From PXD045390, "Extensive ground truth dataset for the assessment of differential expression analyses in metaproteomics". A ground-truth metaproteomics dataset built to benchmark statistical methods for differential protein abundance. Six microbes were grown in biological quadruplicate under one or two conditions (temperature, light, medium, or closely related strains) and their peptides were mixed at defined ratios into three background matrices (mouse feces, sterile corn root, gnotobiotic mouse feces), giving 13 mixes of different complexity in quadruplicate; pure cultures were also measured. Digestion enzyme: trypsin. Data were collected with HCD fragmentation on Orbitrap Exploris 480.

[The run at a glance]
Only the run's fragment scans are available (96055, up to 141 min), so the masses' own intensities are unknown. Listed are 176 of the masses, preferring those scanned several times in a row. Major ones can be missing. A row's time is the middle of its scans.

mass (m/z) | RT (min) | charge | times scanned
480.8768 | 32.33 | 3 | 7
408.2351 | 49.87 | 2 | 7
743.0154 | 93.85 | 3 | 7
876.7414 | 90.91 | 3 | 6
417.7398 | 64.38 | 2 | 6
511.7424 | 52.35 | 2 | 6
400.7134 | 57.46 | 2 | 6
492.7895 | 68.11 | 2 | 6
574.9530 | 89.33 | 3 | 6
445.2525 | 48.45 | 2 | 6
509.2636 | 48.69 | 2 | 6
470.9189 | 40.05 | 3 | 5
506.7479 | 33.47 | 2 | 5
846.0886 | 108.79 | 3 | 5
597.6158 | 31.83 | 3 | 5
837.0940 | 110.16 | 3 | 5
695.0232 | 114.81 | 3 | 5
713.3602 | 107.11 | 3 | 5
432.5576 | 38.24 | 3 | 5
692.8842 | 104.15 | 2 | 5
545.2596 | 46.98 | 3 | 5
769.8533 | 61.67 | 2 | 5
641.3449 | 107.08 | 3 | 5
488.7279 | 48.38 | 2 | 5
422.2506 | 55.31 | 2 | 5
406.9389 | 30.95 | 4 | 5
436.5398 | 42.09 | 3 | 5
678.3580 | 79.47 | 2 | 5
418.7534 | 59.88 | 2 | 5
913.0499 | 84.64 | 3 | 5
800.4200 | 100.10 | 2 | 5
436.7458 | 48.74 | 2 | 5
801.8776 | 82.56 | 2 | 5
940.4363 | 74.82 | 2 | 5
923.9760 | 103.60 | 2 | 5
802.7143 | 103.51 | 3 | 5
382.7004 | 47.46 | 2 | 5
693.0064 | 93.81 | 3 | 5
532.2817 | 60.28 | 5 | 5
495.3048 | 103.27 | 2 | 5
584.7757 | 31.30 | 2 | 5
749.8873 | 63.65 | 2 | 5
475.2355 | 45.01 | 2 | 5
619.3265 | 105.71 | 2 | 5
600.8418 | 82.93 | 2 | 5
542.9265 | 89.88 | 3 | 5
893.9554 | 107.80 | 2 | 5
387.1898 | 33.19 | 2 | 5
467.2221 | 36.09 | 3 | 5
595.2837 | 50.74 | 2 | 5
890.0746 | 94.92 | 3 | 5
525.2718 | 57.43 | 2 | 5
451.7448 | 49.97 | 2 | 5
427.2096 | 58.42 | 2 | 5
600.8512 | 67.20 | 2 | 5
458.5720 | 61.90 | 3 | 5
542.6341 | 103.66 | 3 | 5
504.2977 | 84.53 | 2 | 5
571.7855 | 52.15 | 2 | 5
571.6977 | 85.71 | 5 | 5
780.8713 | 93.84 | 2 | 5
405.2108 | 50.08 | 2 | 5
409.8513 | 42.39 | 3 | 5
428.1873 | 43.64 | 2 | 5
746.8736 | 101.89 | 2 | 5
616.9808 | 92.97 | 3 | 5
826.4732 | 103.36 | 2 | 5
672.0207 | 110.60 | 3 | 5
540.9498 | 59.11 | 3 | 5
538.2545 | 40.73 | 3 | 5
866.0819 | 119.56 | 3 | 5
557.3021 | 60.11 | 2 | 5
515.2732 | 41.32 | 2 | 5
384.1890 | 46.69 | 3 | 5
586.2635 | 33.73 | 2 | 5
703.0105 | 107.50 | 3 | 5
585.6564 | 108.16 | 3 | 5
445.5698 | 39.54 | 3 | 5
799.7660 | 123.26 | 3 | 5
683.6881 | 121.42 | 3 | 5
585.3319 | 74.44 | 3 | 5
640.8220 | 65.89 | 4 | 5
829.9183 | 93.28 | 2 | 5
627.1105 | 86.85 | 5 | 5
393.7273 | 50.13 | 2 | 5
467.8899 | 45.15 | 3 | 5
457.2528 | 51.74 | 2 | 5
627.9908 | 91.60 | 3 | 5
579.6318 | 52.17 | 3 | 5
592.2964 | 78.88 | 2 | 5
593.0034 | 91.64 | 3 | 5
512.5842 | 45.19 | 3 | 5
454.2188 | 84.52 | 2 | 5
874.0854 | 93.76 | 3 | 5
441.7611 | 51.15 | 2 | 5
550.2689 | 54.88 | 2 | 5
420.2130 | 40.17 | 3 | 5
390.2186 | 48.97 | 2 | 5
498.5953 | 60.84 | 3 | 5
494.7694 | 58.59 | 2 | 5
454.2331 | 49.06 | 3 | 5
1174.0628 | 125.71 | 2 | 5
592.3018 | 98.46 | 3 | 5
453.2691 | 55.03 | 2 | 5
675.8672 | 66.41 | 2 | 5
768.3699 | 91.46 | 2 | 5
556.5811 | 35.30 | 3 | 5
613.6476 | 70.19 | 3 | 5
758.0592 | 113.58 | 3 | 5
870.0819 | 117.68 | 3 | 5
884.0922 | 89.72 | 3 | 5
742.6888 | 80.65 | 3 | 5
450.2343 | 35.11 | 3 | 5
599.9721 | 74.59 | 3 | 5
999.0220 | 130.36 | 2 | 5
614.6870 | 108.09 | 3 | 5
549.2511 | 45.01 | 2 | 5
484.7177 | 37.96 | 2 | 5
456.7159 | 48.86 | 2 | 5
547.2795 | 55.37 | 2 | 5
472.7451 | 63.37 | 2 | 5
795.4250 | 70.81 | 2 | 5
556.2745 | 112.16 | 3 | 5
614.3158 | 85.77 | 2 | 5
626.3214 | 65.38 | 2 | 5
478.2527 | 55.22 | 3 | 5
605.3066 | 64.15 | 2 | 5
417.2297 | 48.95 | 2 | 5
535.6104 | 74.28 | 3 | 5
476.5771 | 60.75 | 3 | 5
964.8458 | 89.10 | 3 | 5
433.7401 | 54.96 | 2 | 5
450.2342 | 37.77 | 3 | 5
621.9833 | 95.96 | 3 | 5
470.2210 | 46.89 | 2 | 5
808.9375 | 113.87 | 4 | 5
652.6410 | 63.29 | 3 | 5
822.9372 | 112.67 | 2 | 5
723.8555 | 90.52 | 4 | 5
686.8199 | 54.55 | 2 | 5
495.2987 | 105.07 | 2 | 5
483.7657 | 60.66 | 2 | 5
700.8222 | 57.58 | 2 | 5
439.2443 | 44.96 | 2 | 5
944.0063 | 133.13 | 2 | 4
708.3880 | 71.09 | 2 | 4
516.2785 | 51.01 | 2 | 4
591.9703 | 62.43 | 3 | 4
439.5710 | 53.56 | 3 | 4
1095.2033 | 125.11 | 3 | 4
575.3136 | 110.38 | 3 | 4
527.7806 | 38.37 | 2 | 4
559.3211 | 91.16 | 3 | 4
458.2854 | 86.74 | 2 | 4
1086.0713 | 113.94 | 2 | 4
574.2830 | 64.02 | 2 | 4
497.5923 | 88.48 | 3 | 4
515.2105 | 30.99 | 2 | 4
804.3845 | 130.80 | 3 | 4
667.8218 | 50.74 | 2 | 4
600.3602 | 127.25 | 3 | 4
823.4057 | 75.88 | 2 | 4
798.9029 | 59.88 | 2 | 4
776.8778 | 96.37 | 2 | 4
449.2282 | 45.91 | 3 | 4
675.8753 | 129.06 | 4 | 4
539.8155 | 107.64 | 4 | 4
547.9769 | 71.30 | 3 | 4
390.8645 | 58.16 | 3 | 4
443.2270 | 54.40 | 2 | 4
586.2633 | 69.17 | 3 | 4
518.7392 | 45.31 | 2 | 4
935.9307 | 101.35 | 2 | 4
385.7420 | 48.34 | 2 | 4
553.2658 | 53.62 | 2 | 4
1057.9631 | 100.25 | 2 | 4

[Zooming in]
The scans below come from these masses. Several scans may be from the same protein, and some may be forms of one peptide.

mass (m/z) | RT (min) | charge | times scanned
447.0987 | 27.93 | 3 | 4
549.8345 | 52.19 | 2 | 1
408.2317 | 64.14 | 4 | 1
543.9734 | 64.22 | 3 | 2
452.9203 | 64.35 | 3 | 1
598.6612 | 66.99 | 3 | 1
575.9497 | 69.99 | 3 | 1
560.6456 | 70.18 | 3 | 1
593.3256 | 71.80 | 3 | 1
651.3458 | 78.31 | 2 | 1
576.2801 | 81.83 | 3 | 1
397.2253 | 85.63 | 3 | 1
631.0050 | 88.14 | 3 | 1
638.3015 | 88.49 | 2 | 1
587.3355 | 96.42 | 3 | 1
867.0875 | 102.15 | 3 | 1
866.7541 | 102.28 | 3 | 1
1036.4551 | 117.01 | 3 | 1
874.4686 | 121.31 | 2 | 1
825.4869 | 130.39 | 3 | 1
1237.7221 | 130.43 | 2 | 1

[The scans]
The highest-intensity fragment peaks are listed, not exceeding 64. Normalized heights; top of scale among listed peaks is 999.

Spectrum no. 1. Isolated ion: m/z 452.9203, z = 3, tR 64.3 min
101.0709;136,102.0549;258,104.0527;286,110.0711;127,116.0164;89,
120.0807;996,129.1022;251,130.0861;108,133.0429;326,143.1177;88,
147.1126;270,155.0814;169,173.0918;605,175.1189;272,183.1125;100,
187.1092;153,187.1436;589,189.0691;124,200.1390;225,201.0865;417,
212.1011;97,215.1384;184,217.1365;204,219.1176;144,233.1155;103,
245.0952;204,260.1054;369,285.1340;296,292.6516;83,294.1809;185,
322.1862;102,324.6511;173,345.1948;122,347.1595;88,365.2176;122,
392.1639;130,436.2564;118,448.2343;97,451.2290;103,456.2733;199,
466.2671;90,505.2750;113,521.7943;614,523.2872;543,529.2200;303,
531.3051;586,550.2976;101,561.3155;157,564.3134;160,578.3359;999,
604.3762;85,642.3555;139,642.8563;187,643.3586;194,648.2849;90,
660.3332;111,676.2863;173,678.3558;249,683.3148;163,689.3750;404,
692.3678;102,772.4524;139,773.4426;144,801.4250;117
Marked peaks: 175.1189 (y1 +R); 642.3555 (y5); 456.2733 (y7(2+) +LR); 521.7943 (y8(2+) +M); 578.3359 (y9(2+) +I); 642.8563 (y10(2+) +E); 201.0865 (b2 +AE); 173.0918 (a2); 101.0709 (Imm-Q); 102.0549 (Imm-E); 104.0527 (Imm-M); 643.3586 (y10(2+)+i)
Candidate peptides:
  AEIMLRPEQIR at M+1: 0.99
Source protein: Ferric cations import ATP-binding protein FbpC (fbpC, Q1MAH3, Rhizobium johnstonii)

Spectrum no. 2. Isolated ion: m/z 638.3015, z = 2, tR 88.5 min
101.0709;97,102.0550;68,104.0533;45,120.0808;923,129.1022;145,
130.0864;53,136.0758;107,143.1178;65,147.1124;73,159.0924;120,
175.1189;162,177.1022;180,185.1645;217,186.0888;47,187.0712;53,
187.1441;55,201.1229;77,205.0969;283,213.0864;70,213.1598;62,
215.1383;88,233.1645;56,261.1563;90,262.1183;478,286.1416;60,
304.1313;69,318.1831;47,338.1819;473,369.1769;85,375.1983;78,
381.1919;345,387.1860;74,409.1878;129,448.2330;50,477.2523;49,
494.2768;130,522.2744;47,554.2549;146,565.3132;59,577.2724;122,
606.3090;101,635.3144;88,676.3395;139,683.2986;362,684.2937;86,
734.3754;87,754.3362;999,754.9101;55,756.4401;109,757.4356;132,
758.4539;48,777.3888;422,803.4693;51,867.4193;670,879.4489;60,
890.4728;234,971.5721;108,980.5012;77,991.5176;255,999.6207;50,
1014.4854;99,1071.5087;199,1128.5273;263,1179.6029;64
Marked peaks: 175.1189 (y1 +R); 338.1819 (y2 +Y); 554.2549 (y4 +TD); 683.2986 (y5 +E); 754.3362 (y6 +A); 867.4193 (y7 +L); 1014.4854 (y8 +F); 1071.5087 (y9 +G); 1128.5273 (y10 +G); 205.0969 (b2 +FG); 262.1183 (b3 +G); 409.1878 (b4 +F); 522.2744 (b5 +L); 177.1022 (a2); 381.1919 (a4); 494.2768 (a5); 318.1831 (int GFL); 102.0550 (Imm-E); 120.0808 (Imm-F); 136.0758 (Imm-Y)
Candidate peptides:
  FGGFLAETDYR: 0.99
Source protein: Transmembrane component of ABC transporter (RL0187, Q1MMX6, Rhizobium johnstonii)

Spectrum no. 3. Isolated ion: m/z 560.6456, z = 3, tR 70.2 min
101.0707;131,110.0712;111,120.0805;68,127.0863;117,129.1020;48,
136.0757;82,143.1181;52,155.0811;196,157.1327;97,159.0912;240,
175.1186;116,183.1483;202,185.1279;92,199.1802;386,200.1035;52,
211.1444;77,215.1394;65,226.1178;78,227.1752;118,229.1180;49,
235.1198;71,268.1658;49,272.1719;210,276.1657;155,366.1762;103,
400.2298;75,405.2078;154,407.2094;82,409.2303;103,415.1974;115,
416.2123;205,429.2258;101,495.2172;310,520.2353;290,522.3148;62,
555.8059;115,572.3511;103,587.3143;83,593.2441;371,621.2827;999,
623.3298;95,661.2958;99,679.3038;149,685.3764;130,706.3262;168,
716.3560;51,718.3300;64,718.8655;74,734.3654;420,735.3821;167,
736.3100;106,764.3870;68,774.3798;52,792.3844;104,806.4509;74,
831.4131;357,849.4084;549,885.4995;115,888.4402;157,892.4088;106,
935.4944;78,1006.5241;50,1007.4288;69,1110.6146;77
Marked peaks: 175.1186 (y1 +R); 272.1719 (y2 +P); 409.2303 (y3 +H); 522.3148 (y4 +L); 685.3764 (y5 +Y); 885.4995 (y7 +SL); 1110.6146 (y9 +PQ); 555.8059 (y9(2+)); 227.1752 (b2 +LI); 718.8655 (y13-17(2+)); 199.1802 (a2); 101.0707 (Imm-Q); 110.0712 (Imm-H); 136.0757 (Imm-Y)
Candidate peptides:
  LIQAGSPQSLYLHPR: 0.99
Source protein: Ferric cations import ATP-binding protein FbpC (fbpC, Q1MAH3, Rhizobium johnstonii)
Probable co-eluting peptide: IDHEPSLGPLTDETR, charge 3, m/z 560.61; its peaks: 229.1180 (b2); 276.1657 (y2); 366.1762 (b3); 405.2078 (y3); 495.2172 (b4); 520.2353 (y4); 621.2827 (y5); 679.3038 (b6); 734.3654 (y6); 792.3844 (b7); 849.4084 (b8); 888.4402 (y8)

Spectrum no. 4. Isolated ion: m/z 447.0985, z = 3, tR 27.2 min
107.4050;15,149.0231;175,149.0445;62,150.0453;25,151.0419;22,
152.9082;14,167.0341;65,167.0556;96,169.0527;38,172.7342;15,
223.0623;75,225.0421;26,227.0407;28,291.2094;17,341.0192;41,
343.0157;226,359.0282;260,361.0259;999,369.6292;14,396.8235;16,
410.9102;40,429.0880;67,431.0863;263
Marked peaks: no ion series assigned
Candidate peptides: no confident match

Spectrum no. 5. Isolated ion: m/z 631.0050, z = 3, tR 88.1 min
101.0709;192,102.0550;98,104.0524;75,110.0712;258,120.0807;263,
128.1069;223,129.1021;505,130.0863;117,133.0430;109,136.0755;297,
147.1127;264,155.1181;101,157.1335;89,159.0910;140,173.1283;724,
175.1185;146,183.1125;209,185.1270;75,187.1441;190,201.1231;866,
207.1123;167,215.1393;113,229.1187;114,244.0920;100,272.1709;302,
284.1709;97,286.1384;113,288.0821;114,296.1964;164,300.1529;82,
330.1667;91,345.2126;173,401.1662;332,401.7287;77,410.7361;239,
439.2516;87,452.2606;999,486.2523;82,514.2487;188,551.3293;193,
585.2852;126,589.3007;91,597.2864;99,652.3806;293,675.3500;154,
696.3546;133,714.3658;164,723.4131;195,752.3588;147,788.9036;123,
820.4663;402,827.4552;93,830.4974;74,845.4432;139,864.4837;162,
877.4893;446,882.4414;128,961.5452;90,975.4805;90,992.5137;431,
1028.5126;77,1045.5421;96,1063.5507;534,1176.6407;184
Marked peaks: 147.1127 (y1 +K); 284.1709 (y2 +H); 452.2606 (y4 +PA); 551.3293 (y5 +V); 652.3806 (y6 +T); 723.4131 (y7 +A); 820.4663 (y8 +P); 410.7361 (y8(2+)); 877.4893 (y9 +G); 439.2516 (y9(2+)); 992.5137 (y10 +D); 1063.5507 (y11 +A); 1176.6407 (y12 +L); 788.9036 (y16(2+)); 845.4432 (y17(2+) +L); 201.1231 (b2 +VT); 486.2523 (b5 +LDG); 714.3658 (b7 +EV); 827.4552 (b8 +L); 129.1021 (y1-18); 130.0863 (y1-17); 401.7287 (y8-18(2+)); 975.4805 (y10-17); 1045.5421 (y11-18); 183.1125 (b2-18); 296.1964 (b3-18); 597.2864 (b6-18); 696.3546 (b7-18); 173.1283 (a2); 157.1335 (int LA-28); 185.1270 (int LA); 187.1441 (int TL-28); 215.1393 (int TL); 229.1187 (int LD); 244.0920 (int ADG); 286.1384 (int LDG); 300.1529 (int LAD); 330.1667 (int TLD); 401.1662 (int DGEV); 102.0550 (Imm-E); 110.0712 (Imm-H)
Candidate peptides:
  VTLDGEVLADGPATVPAHK at M+1: 0.75
  VTLDGDLLADGPATVPAHK at M+1: 0.15

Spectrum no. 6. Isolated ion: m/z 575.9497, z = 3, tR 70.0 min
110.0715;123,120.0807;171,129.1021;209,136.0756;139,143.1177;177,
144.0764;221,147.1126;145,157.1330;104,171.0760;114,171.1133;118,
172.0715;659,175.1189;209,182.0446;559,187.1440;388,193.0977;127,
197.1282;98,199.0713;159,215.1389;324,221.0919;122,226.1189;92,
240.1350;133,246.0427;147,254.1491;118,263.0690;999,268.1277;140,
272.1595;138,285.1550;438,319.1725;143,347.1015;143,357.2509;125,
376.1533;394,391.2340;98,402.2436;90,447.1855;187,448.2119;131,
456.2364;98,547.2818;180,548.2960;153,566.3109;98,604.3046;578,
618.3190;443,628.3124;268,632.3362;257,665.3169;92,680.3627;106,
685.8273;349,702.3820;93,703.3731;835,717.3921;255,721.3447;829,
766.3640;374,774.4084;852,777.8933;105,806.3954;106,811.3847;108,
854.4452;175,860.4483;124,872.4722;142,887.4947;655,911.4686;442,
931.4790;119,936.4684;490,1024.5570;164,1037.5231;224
Marked peaks: 175.1189 (y1 +R); 319.1725 (y3 +GS); 448.2119 (y4 +E); 547.2818 (y5 +V); 618.3190 (y6 +A); 717.3921 (y7 +V); 854.4452 (y8 +H); 911.4686 (y9 +G); 456.2364 (y9(2+)); 1024.5570 (y10 +L); 548.2960 (y11(2+) +A); 628.3124 (y12(2+) +C[Carbamidomethyl]); 685.8273 (y13(2+) +D); 721.3447 (y14(2+) +A); 777.8933 (y15(2+) +L); 806.3954 (y16(2+) +G); 172.0715 (b2 +NG); 285.1550 (b3 +L); 268.1277 (b3-17); 144.0764 (a2); 347.1015 (int ADC[Carbamidomethyl]); 110.0715 (Imm-H)
Candidate peptides:
  NGLADC[Carbamidomethyl]ALGHVAVEGSR: 0.99
Source protein: Ferric cations import ATP-binding protein FbpC (fbpC, Q1MAH3, Rhizobium johnstonii)
Probable co-eluting peptide: DM[Oxidation]LAVSDNLR, charge 2, m/z 575.28; its peaks: 263.0690 (b2); 376.1533 (b3); 402.2436 (y3); 604.3046 (y5); 703.3731 (y6); 774.4084 (y7); 887.4947 (y8)

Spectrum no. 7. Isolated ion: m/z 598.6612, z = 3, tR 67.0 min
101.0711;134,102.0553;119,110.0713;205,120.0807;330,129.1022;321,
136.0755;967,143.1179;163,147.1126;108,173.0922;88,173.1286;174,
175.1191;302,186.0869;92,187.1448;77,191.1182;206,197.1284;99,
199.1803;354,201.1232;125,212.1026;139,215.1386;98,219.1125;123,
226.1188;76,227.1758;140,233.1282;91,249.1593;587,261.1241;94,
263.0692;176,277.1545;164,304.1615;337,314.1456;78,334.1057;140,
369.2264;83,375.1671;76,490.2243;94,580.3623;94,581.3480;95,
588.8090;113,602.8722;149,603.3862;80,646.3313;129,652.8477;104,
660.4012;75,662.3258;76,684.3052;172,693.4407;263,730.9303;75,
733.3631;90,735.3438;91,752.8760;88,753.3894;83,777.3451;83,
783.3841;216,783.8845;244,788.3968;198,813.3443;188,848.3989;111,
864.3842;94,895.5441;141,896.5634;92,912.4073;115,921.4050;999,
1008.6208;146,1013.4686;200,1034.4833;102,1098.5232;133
Marked peaks: 175.1191 (y1 +R); 369.2264 (y3 +PP); 249.1593 (y4(2+) +K); 693.4407 (y6 +PV); 895.5441 (y8 +TT); 1008.6208 (y9 +I); 602.8722 (y11(2+) +PV); 730.9303 (y14(2+) +AAN); 263.0692 (b2 +M[Oxidation]D); 334.1057 (b3 +A); 753.3894 (b15-17(2+))
Candidate peptides:
  M[Oxidation]DAAANPVITTPVKPPR: 0.90
Source protein: Transmembrane component of ABC transporter (RL0187, Q1MMX6, Rhizobium johnstonii)
Probable co-eluting peptide: YPNYQITVEGHADER, charge 3, m/z 597.95; its peaks: 261.1241 (b2); 304.1615 (y2); 375.1671 (b3); 490.2243 (y4); 684.3052 (y6); 813.3443 (y7); 1013.4686 (y9)

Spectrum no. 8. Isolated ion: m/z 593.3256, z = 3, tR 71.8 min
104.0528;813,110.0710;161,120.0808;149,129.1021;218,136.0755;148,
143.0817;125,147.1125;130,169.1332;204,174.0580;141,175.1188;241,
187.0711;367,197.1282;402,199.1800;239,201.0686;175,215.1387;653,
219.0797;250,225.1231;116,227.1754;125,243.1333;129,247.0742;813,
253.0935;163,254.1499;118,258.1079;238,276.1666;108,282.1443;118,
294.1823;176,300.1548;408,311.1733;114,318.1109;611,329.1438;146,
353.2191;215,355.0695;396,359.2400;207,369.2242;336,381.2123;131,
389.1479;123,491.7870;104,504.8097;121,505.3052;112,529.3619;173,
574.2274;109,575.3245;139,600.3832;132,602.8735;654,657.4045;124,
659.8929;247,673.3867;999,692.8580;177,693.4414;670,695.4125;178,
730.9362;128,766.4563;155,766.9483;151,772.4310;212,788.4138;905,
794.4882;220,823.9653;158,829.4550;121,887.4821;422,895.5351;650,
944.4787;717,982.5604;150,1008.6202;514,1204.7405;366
Against scan 7, the neutral mass is about 16.01 Da lighter. The peaks in common include that scan's y1, y3, y6, y8, y9, y11(2+) and y14(2+).
Marked peaks: 175.1188 (y1 +R); 369.2242 (y3 +PP); 693.4414 (y6 +PVK); 794.4882 (y7 +T); 895.5351 (y8 +T); 1008.6202 (y9 +I); 504.8097 (y9(2+)); 1204.7405 (y11 +PV); 602.8735 (y11(2+)); 659.8929 (y12(2+) +N); 695.4125 (y13(2+) +A); 730.9362 (y14(2+) +A); 766.4563 (y15(2+) +A); 823.9653 (y16(2+) +D); 247.0742 (b2 +MD); 318.1109 (b3 +A); 389.1479 (b4 +A); 574.2274 (b6 +AN); 219.0797 (a2); 143.0817 (int AA); 169.1332 (int PV-28); 187.0711 (int DA); 197.1282 (int PV); 215.1387 (int IT); 258.1079 (int DAA); 282.1443 (int TTP-18); 300.1548 (int TTP); 311.1733 (int NPV); 329.1438 (int DAAA); 104.0528 (Imm-M)
Candidate peptides:
  MDAAANPVITTPVKPPR: 0.99
Source protein: Transmembrane component of ABC transporter (RL0187, Q1MMX6, Rhizobium johnstonii)

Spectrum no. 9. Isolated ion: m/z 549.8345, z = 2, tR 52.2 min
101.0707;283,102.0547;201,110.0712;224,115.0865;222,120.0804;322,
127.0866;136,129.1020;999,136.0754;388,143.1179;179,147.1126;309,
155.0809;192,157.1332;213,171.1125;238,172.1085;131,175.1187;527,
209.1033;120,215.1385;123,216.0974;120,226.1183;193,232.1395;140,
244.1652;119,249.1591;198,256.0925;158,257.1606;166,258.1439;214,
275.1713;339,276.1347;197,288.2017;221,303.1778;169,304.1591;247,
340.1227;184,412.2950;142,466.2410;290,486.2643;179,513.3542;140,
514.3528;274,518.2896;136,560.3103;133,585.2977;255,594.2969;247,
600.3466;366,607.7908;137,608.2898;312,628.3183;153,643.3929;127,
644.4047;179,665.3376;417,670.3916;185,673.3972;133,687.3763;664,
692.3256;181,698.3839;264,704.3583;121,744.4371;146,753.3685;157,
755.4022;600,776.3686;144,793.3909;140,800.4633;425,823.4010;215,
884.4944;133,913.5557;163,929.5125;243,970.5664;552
Marked peaks: 175.1187 (y1 +R); 288.2017 (y2 +I); 600.3466 (y5 +PTN); 687.3763 (y6 +S); 800.4633 (y7 +L); 913.5557 (y8 +L); 970.5664 (y9 +G); 412.2950 (b4); 486.2643 (y4-17)
Candidate peptides:
  KGLLSPTNIR: 0.99
Source protein: Transmembrane component of ABC transporter (RL0187, Q1MMX6, Rhizobium johnstonii)

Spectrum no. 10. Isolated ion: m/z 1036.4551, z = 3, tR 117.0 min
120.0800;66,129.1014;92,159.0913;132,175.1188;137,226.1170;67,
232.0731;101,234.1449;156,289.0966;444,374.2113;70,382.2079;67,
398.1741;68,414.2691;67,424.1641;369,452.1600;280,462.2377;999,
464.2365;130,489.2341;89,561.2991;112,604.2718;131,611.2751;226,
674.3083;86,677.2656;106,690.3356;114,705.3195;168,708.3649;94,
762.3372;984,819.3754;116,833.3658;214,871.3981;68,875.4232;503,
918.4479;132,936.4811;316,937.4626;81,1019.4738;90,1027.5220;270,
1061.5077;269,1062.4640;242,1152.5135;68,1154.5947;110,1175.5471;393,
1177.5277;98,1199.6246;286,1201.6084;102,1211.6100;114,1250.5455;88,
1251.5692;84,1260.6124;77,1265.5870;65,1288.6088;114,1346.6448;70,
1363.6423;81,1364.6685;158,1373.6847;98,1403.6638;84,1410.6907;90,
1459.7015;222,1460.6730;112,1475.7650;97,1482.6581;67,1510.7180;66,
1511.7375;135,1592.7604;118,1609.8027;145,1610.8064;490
Marked peaks: 175.1188 (y1 +R); 374.2113 (y3 +QA); 489.2341 (y4 +D); 604.2718 (y5 +D); 705.3195 (y6 +T); 762.3372 (y7 +G); 875.4232 (y8 +L); 1061.5077 (y9 +W); 1175.5471 (y10 +N); 1288.6088 (y11 +L); 1459.7015 (y13 +GN); 232.0731 (b2 +C[Carbamidomethyl]A); 289.0966 (b3 +G); 452.1600 (b4 +Y); 677.2656 (b6 +PQ); 833.3658 (b8 +GV); 424.1641 (a4); 382.2079 (int PQGV); 611.2751 (int PQGVND); 159.0913 (Imm-W)
Candidate peptides:
  C[Carbamidomethyl]AGYPQGVNDPDC[Carbamidomethyl]TLGNLNWLGTDDQAR: 0.99
Source protein: Transmembrane component of ABC transporter (RL0187, Q1MMX6, Rhizobium johnstonii)

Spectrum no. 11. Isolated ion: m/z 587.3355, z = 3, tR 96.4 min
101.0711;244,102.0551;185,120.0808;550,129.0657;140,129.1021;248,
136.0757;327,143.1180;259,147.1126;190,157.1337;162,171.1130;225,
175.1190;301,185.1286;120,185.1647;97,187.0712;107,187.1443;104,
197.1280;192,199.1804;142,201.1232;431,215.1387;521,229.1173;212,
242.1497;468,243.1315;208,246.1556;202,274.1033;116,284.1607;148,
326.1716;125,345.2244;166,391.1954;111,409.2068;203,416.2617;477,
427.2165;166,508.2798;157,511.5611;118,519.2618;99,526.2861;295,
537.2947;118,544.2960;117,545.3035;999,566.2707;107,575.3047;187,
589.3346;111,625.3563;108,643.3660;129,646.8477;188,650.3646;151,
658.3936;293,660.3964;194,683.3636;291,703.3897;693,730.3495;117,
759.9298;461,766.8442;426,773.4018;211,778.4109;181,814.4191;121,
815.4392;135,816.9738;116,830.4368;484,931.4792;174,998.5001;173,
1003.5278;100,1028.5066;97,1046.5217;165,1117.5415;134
Marked peaks: 175.1190 (y1 +R); 683.3636 (y5); 589.3346 (y9(2+)); 646.8477 (y10(2+) +D); 703.3897 (y11(2+) +L); 759.9298 (y12(2+) +L); 129.0657 (b2 +GA); 242.1497 (b3 +L); 101.0711 (a2)
Candidate peptides:
  GALLLDRPLQPPQWR: 0.99
Source protein: Phytoene synthase (RL2057, Q1MHL4, Rhizobium johnstonii)
Probable co-eluting peptide: EITTVVADTGDIEAVAR, charge 3, m/z 587.30; its peaks: 246.1556 (y2); 345.2244 (y3); 416.2617 (y4); 544.2960 (b5); 545.3035 (y5); 643.3660 (b6); 658.3936 (y6); 830.4368 (y8); 931.4792 (y9)

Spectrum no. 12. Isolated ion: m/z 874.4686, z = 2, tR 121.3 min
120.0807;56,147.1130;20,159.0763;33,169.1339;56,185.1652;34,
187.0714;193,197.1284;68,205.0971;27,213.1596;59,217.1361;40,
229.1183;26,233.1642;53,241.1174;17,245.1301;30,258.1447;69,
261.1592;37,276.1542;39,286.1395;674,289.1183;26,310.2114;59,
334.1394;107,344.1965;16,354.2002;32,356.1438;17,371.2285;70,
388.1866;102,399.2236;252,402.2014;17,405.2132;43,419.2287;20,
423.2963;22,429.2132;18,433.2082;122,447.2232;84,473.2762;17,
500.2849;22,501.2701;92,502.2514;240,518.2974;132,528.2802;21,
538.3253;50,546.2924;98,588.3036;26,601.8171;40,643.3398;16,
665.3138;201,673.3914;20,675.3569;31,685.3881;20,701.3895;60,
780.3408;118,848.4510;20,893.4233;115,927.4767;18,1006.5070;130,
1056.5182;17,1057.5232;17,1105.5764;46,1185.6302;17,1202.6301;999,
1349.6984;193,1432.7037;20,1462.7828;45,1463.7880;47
Marked peaks: 147.1130 (y1 +K); 276.1542 (y2 +E); 502.2514 (y4 +PE); 665.3138 (y5 +Y); 780.3408 (y6 +D); 893.4233 (y7 +I); 1006.5070 (y8 +L); 1105.5764 (y9 +V); 1202.6301 (y10 +P); 601.8171 (y10(2+)); 1349.6984 (y11 +F); 675.3569 (y11(2+)); 1462.7828 (y12 +L); 187.0714 (b2 +GE); 286.1395 (b3 +V); 399.2236 (b4 +L); 546.2924 (b5 +F); 643.3398 (b6 +P); 528.2802 (b5-18); 159.0763 (a2); 258.1447 (a3); 371.2285 (a4); 518.2974 (a5); 169.1339 (int PV-28); 185.1652 (int VL-28); 197.1284 (int PV); 213.1596 (int VL); 229.1183 (int EV); 233.1642 (int LF-28); 245.1301 (int FP); 261.1592 (int LF); 310.2114 (int PVL); 344.1965 (int FPV); 356.1438 (int PEE); 423.2963 (int PVLI); 538.3253 (int PVLID); 701.3895 (int PVLIDY); 120.0807 (Imm-F); 1463.7880 (y12+i)
Candidate peptides:
  GEVLFPVLIDYPEEK: 0.90
Source protein: Transmembrane component of ABC transporter (RL0187, Q1MMX6, Rhizobium johnstonii)

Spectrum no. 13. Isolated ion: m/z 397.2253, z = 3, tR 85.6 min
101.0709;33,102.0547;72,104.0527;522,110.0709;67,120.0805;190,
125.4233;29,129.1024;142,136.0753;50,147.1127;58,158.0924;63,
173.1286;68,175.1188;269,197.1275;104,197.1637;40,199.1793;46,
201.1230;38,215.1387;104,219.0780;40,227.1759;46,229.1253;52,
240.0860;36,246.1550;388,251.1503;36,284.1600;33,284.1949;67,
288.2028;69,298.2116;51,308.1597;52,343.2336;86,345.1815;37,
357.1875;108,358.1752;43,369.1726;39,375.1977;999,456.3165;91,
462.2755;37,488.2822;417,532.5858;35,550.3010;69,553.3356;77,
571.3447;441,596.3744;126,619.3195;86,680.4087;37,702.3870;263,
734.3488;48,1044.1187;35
Marked peaks: 175.1188 (y1 +R); 246.1550 (y2 +A); 375.1977 (y3 +E); 488.2822 (y4 +I); 619.3195 (y5 +M); 734.3488 (y6 +D); 343.2336 (b3 +KTL); 456.3165 (b4 +I); 571.3447 (b5 +D); 702.3870 (b6 +M); 158.0924 (y1-17); 357.1875 (y3-18); 358.1752 (y3-17); 553.3356 (b5-18); 197.1275 (int TL-18); 199.1793 (int LI-28); 215.1387 (int TL); 227.1759 (int LI); 102.0547 (Imm-E); 104.0527 (Imm-M)
Candidate peptides:
  KTLIDMIEAR: 0.99
Source protein: Phytoene synthase (RL2057, Q1MHL4, Rhizobium johnstonii)

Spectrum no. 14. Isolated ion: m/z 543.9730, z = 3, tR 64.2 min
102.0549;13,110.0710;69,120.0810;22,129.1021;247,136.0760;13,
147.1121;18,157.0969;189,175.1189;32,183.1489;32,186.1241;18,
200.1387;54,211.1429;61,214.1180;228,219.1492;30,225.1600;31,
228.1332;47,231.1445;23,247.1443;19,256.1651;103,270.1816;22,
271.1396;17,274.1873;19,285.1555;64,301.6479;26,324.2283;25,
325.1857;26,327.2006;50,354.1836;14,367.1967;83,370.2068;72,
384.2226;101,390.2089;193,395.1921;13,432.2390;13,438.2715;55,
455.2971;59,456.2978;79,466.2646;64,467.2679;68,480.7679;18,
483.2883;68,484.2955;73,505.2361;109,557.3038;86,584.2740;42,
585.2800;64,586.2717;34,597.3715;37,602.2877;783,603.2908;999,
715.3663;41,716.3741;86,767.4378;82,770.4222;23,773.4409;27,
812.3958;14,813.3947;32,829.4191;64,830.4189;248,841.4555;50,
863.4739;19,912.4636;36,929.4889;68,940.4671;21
Marked peaks: 175.1189 (y1 +R); 274.1873 (y2 +V); 557.3038 (y5 +PGE); 767.4378 (y7 +PL); 384.2226 (y7(2+)); 597.3715 (b5); 863.4739 (b7 +HE); 432.2390 (b7(2+)); 480.7679 (b8(2+) +P); 102.0549 (Imm-E); 110.0710 (Imm-H)
Candidate peptides:
  IRDLVHEPLPGEVR: 0.90
Source protein: Phytoene synthase (RL2057, Q1MHL4, Rhizobium johnstonii)

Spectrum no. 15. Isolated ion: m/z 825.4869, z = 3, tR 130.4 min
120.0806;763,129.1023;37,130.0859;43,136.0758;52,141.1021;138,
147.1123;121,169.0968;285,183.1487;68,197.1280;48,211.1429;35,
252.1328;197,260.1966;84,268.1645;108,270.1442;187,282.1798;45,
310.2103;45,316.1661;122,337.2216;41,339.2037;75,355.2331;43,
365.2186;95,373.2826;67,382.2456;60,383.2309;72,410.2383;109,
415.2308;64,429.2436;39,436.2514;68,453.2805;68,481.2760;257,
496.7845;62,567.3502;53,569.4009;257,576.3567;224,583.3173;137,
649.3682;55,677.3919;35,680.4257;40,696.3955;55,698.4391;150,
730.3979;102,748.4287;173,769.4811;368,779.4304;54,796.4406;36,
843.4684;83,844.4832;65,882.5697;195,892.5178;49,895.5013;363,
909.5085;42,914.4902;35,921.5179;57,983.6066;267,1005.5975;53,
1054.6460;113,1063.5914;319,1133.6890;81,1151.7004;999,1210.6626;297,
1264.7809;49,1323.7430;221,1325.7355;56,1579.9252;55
Marked peaks: 147.1123 (y1 +K); 260.1966 (y2 +I); 373.2826 (y3 +L); 569.4009 (y5 +PV); 698.4391 (y6 +E); 769.4811 (y7 +A); 882.5697 (y8 +L); 983.6066 (y9 +T); 1054.6460 (y10 +A); 1151.7004 (y11 +P); 576.3567 (y11(2+)); 1264.7809 (y12 +L); 1579.9252 (y15 +PAF); 410.2383 (b5); 481.2760 (b6 +A); 649.3682 (b8 +PA); 748.4287 (b9 +V); 895.5013 (b10 +F); 1063.5914 (b12 +PA); 1210.6626 (b13 +F); 1323.7430 (b14 +L); 129.1023 (y1-18); 130.0859 (y1-17); 680.4257 (y6-18); 1133.6890 (y11-18); 567.3502 (y11-18(2+)); 382.2456 (a5); 453.2805 (a6); 141.1021 (int AP-28); 169.0968 (int AP); 183.1487 (int PI-28); 197.1280 (int PV); 211.1429 (int PI); 252.1328 (int PAT-18); 268.1645 (int GPI); 270.1442 (int PAT); 282.1798 (int PIA); 310.2103 (int PVL); 316.1661 (int FPA); 339.2037 (int AGPI); 383.2309 (int LPAT); 415.2308 (int PAVF); 120.0806 (Imm-F)
Candidate peptides:
  AAGPIAPAVFPAFLPATLAEPVLIK: 0.99
Source protein: Phytoene synthase (RL2057, Q1MHL4, Rhizobium johnstonii)

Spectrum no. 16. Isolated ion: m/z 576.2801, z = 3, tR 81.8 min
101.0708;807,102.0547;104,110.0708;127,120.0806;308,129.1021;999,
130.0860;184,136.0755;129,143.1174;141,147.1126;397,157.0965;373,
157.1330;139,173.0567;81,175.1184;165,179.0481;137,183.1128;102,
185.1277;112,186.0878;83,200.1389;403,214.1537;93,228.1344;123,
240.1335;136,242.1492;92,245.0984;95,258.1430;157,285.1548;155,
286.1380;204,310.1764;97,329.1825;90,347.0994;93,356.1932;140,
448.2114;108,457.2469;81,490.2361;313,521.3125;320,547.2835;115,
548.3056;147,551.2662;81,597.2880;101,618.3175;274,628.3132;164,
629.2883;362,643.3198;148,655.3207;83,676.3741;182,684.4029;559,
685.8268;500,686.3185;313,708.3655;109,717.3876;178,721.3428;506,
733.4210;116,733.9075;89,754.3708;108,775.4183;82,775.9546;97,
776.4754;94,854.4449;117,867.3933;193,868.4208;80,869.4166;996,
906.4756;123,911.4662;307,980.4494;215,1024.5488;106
Relative to scan 6, the neutral mass is about 0.99 Da heavier. Shared peaks include that scan's y6, y7, y8, y9, y10, y12(2+), y13(2+) and y14(2+). Moved by the same mass: scan 6's b2 to 173.0567, b3 to 286.1380.
Marked peaks: 175.1184 (y1 +R); 448.2114 (y4 +EGS); 547.2835 (y5 +V); 618.3175 (y6 +A); 717.3876 (y7 +V); 854.4449 (y8 +H); 911.4662 (y9 +G); 1024.5488 (y10 +L); 628.3132 (y12(2+) +C[Carbamidomethyl]A); 685.8268 (y13(2+) +D); 721.3428 (y14(2+) +A); 173.0567 (b2 +N[Deamidated]G); 286.1380 (b3 +L); 258.1430 (a3); 242.1492 (int GLA); 347.0994 (int ADC[Carbamidomethyl]); 102.0547 (Imm-E); 110.0708 (Imm-H)
Candidate peptides:
  N[Deamidated]GLADC[Carbamidomethyl]ALGHVAVEGSR: 0.85
  NGLADC[Carbamidomethyl]ALGHVAVEGSR at M+1: 0.10
Source protein: Ferric cations import ATP-binding protein FbpC (fbpC, Q1MAH3, Rhizobium johnstonii)

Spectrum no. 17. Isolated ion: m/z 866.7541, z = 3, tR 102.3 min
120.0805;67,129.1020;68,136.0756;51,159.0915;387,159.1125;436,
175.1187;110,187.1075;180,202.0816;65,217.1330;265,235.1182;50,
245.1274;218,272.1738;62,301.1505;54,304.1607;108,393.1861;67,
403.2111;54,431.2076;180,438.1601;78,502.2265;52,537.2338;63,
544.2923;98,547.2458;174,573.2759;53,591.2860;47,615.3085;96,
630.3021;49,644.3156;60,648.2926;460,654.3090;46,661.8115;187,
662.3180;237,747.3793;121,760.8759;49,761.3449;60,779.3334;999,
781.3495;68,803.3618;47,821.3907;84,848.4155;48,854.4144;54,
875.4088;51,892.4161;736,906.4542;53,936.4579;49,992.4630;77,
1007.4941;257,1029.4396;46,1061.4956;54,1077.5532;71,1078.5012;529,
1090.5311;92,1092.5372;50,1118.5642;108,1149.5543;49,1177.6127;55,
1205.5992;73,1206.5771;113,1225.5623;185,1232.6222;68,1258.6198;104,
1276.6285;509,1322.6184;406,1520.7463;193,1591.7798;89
Marked peaks: 175.1187 (y1 +R); 304.1607 (y2 +E); 547.2458 (y4 +NE); 648.2926 (y5 +T); 779.3334 (y6 +M); 892.4161 (y7 +L); 1078.5012 (y8 +W); 1225.5623 (y9 +F); 1322.6184 (y10 +P); 661.8115 (y10(2+)); 875.4088 (y15(2+)); 992.4630 (y17(2+) +PH); 1149.5543 (y20(2+) +SNI); 1206.5771 (y21(2+) +N); 187.1075 (b2 +SV); 301.1505 (b3 +N); 502.2265 (b5 +SN); 615.3085 (b6 +I); 936.4579 (b9 +PHS); 1007.4941 (b10 +A); 1205.5992 (b12 +PT); 1276.6285 (b13 +A); 1520.7463 (b15 +PF); 760.8759 (b15(2+)); 1258.6198 (b13-18); 630.3021 (b13-17(2+)); 159.1125 (a2); 202.0816 (int NS); 217.1330 (int PF-28); 235.1182 (int PH); 245.1274 (int PF); 393.1861 (int PHSA); 431.2076 (int PFW); 544.2923 (int PFWL); 591.2860 (int PHSAPT); 120.0805 (Imm-F); 159.0915 (Imm-W); 662.3180 (y10(2+)+i)
Candidate peptides:
  SVNSNIPHSAPTAPFWLMTNEER: 0.99
Source protein: Transmembrane component of ABC transporter (RL0187, Q1MMX6, Rhizobium johnstonii)

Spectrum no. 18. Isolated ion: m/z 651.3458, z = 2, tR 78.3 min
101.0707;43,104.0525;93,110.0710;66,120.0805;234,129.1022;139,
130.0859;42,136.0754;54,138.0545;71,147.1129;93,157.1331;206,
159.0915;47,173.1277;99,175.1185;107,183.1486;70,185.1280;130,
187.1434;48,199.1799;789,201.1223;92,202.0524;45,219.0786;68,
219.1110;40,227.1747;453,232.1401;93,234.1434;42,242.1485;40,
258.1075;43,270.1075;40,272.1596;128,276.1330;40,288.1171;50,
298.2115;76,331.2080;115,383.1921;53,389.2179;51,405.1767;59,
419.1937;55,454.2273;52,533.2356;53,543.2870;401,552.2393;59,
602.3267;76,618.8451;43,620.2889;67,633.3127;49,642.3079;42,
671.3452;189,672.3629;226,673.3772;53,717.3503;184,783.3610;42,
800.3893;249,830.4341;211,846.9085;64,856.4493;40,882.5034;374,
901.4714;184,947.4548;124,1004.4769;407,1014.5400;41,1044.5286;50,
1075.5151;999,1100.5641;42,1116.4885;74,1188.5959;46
Marked peaks: 175.1185 (y1 +R); 232.1401 (y2 +G); 331.2080 (y3 +V); 543.2870 (y5 +PD); 671.3452 (y6 +Q); 800.3893 (y7 +E); 947.4548 (y8 +F); 1004.4769 (y9 +G); 1075.5151 (y10 +A); 1188.5959 (y11 +I); 227.1747 (b2 +II); 298.2115 (b3 +A); 856.4493 (b8); 783.3610 (y7-17); 199.1799 (a2); 157.1331 (int IA-28); 185.1280 (int IA); 242.1485 (int IAG); 258.1075 (int EQ); 276.1330 (int AGF); 389.2179 (int IAGF); 405.1767 (int FEQ); 101.0707 (Imm-Q); 120.0805 (Imm-F)
Candidate peptides:
  IIAGFEQPDVGR: 0.99
Source protein: Ferric cations import ATP-binding protein FbpC (fbpC, Q1MAH3, Rhizobium johnstonii)
Probable co-eluting peptide: EGTLALDGEIAGR, charge 2, m/z 651.34; its peaks: 288.1171 (b3); 602.3267 (y6); 717.3503 (y7); 830.4341 (y8); 901.4714 (y9)

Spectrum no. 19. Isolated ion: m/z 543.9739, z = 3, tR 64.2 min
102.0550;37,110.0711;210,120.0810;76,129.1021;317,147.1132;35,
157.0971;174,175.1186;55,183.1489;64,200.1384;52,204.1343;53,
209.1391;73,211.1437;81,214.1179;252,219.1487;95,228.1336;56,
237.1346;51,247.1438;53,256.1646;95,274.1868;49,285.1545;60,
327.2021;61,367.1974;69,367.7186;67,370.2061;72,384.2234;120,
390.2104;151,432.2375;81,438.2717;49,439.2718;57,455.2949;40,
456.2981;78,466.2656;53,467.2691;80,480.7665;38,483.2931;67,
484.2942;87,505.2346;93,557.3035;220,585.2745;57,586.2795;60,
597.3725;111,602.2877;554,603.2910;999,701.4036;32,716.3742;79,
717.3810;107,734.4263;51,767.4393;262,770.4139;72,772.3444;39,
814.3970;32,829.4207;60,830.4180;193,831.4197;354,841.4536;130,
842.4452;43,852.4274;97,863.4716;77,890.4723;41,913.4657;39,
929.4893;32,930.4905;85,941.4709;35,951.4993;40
The same precursor as scan 14 and at about the same time. Shared peaks include that scan's b7, b7(2+), b8(2+), y1, y2, y5, y7 and y7(2+).
Marked peaks: 175.1186 (y1 +R); 274.1868 (y2 +V); 557.3035 (y5 +PGE); 767.4393 (y7 +PL); 384.2234 (y7(2+)); 597.3725 (b5); 734.4263 (b6 +H); 367.7186 (b6(2+)); 863.4716 (b7 +E); 432.2375 (b7(2+)); 480.7665 (b8(2+) +P); 102.0550 (Imm-E); 110.0711 (Imm-H)
Candidate peptides:
  IRDLVHEPLPGEVR: 0.99
Source protein: Phytoene synthase (RL2057, Q1MHL4, Rhizobium johnstonii)

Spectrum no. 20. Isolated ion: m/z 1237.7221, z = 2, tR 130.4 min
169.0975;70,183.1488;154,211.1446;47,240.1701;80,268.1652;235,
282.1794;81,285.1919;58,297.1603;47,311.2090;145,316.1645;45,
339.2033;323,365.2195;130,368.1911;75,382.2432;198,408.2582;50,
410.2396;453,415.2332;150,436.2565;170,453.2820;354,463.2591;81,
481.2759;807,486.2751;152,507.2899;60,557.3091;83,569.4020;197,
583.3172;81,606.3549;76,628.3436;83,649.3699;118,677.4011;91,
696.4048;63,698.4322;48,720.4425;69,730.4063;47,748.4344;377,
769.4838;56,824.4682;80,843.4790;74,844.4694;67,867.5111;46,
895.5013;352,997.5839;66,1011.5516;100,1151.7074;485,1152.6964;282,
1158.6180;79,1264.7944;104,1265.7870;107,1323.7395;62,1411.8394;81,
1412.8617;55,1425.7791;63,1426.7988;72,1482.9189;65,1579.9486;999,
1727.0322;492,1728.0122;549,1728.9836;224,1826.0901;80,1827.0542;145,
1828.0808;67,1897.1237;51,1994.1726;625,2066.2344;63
Same neutral mass as scan 15, in a different charge state and at about the same time. The peaks in common include scan 15's b10, b14, y5, y6, y7, y11, y12 and y15.
Marked peaks: 569.4020 (y5); 698.4322 (y6 +E); 769.4838 (y7 +A); 1151.7074 (y11); 1264.7944 (y12 +L); 1411.8394 (y13 +F); 1482.9189 (y14 +A); 1579.9486 (y15 +P); 1727.0322 (y16 +F); 1826.0901 (y17 +V); 1897.1237 (y18 +A); 1994.1726 (y19 +P); 997.5839 (y19(2+)); 297.1603 (b4); 410.2396 (b5 +I); 481.2759 (b6 +A); 649.3699 (b8 +PA); 748.4344 (b9 +V); 895.5013 (b10 +F); 1323.7395 (b14); 463.2591 (b6-18); 382.2432 (a5); 453.2820 (a6); 720.4425 (a9); 867.5111 (a10); 169.0975 (int AP); 183.1488 (int PI-28); 211.1446 (int PI); 268.1652 (int GPI); 282.1794 (int PIA); 316.1645 (int FPA); 339.2033 (int AGPI); 415.2332 (int PAVF); 1265.7870 (y12+i)
Candidate peptides:
  AAGPIAPAVFPAFLPATLAEPVLIK: 0.99
Source protein: Phytoene synthase (RL2057, Q1MHL4, Rhizobium johnstonii)

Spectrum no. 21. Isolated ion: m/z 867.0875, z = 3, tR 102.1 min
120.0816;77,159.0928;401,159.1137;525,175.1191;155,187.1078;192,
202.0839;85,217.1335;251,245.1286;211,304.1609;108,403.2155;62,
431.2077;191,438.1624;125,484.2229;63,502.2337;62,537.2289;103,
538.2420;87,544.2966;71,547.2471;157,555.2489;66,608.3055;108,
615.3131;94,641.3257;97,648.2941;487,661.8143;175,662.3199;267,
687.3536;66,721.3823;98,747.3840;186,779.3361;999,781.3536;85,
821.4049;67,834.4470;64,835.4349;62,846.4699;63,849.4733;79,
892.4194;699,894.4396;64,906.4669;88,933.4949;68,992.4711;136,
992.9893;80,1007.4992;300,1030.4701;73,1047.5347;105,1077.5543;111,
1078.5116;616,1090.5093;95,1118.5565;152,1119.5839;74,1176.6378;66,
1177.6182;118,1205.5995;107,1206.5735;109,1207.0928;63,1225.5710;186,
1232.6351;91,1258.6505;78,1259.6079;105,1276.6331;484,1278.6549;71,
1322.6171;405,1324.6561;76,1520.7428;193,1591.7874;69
Marked peaks: 175.1191 (y1 +R); 304.1609 (y2 +E); 547.2471 (y4 +NE); 648.2941 (y5 +T); 779.3361 (y6 +M); 892.4194 (y7 +L); 1078.5116 (y8 +W); 1225.5710 (y9 +F); 1322.6171 (y10 +P); 661.8143 (y10(2+)); 1591.7874 (y13 +PTA); 992.4711 (y17(2+)); 1206.5735 (y21(2+)); 187.1078 (b2 +SV); 502.2337 (b5 +NSN); 615.3131 (b6 +I); 1007.4992 (b10); 1205.5995 (b12 +PT); 1276.6331 (b13 +A); 687.3536 (b14(2+) +P); 1520.7428 (b15 +F); 484.2229 (b5-18); 1259.6079 (b13-17); 159.1137 (a2); 202.0839 (int NS); 217.1335 (int PF-28); 245.1286 (int PF); 431.2077 (int PFW); 544.2966 (int PFWL); 120.0816 (Imm-F); 159.0928 (Imm-W); 662.3199 (y10(2+)+i)
Candidate peptides:
  SVNSNIPHSAPTAPFWLMTNEER at M+1: 0.99
Source protein: Transmembrane component of ABC transporter (RL0187, Q1MMX6, Rhizobium johnstonii)

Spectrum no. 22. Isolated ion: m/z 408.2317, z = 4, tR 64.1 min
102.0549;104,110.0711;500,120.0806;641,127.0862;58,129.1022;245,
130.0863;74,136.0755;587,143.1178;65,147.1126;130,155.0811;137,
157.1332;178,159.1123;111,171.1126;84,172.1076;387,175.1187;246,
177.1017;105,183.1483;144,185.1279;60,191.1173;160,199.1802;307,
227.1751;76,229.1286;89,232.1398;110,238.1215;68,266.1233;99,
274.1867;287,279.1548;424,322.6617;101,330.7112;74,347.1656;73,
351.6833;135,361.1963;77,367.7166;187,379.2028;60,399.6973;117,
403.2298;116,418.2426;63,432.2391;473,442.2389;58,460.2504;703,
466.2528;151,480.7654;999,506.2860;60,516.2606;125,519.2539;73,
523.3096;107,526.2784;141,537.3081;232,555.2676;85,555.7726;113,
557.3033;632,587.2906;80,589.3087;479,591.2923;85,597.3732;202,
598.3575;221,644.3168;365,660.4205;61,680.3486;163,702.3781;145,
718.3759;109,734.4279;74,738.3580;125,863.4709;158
The same neutral mass as scan 14, at another charge and at about the same time. Shared peaks include that scan's b5, b7, b7(2+), b8(2+), y1, y2 and y5.
Marked peaks: 175.1187 (y1 +R); 274.1867 (y2 +V); 403.2298 (y3 +E); 460.2504 (y4 +G); 557.3033 (y5 +P); 279.1548 (y5(2+)); 597.3732 (b5); 734.4279 (b6 +H); 367.7166 (b6(2+)); 863.4709 (b7 +E); 432.2391 (b7(2+)); 480.7654 (b8(2+) +P); 537.3081 (b9(2+) +L); 442.2389 (y4-18); 127.0862 (b2-17(2+)); 155.0811 (int PG); 102.0549 (Imm-E); 110.0711 (Imm-H)
Candidate peptides:
  IRDLVHEPLPGEVR: 0.99
Source protein: Phytoene synthase (RL2057, Q1MHL4, Rhizobium johnstonii)

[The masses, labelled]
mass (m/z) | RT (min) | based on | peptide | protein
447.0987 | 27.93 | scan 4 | not assigned | -
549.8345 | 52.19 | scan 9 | KGLLSPTNIR | Transmembrane component of ABC transporter (Q1MMX6)
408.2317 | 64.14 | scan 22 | IRDLVHEPLPGEVR | Phytoene synthase (Q1MHL4)
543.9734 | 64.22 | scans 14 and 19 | IRDLVHEPLPGEVR | Phytoene synthase (Q1MHL4)
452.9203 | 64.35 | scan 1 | AEIMLRPEQIR at M+1 | fbpC
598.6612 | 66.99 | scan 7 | M[Oxidation]DAAANPVITTPVKPPR | Transmembrane component of ABC transporter (Q1MMX6)
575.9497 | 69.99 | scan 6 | NGLADC[Carbamidomethyl]ALGHVAVEGSR | fbpC
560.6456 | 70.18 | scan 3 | LIQAGSPQSLYLHPR | fbpC
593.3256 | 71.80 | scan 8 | MDAAANPVITTPVKPPR | Transmembrane component of ABC transporter (Q1MMX6)
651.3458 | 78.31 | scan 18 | IIAGFEQPDVGR | fbpC
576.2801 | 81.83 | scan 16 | N[Deamidated]GLADC[Carbamidomethyl]ALGHVAVEGSR | fbpC
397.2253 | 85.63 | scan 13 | KTLIDMIEAR | Phytoene synthase (Q1MHL4)
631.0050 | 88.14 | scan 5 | VTLDGEVLADGPATVPAHK at M+1 (uncertain) | -
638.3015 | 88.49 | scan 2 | FGGFLAETDYR | Transmembrane component of ABC transporter (Q1MMX6)
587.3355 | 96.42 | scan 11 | GALLLDRPLQPPQWR | Phytoene synthase (Q1MHL4)
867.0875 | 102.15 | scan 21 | SVNSNIPHSAPTAPFWLMTNEER at M+1 | Transmembrane component of ABC transporter (Q1MMX6)
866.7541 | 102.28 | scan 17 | SVNSNIPHSAPTAPFWLMTNEER | Transmembrane component of ABC transporter (Q1MMX6)
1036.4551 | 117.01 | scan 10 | C[Carbamidomethyl]AGYPQGVNDPDC[Carbamidomethyl]TLGNLNWLGTDDQAR | Transmembrane component of ABC transporter (Q1MMX6)
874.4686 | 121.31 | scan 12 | GEVLFPVLIDYPEEK | Transmembrane component of ABC transporter (Q1MMX6)
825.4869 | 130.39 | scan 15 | AAGPIAPAVFPAFLPATLAEPVLIK | Phytoene synthase (Q1MHL4)
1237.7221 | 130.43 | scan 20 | AAGPIAPAVFPAFLPATLAEPVLIK | Phytoene synthase (Q1MHL4)

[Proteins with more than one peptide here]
- Scans 1, 3, 6, 16 and 18: 4 peptides of Ferric cations import ATP-binding protein FbpC (fbpC, Q1MAH3, Rhizobium johnstonii). These scans cover residues 48-59, 214-228, 248-264 and 268-278 of its 345 residues.
- Scans 2, 7, 8, 9, 10, 12, 17 and 21: 6 peptides of Transmembrane component of ABC transporter (RL0187, Q1MMX6, Rhizobium johnstonii). These scans cover residues 1-27, 70-95 and 120-170 of its 382 residues.
- Scans 11, 13, 14, 15, 19, 20 and 22: 4 peptides of Phytoene synthase (RL2057, Q1MHL4, Rhizobium johnstonii). These scans cover residues 47-60, 97-106, 223-247 and 252-266 of its 280 residues.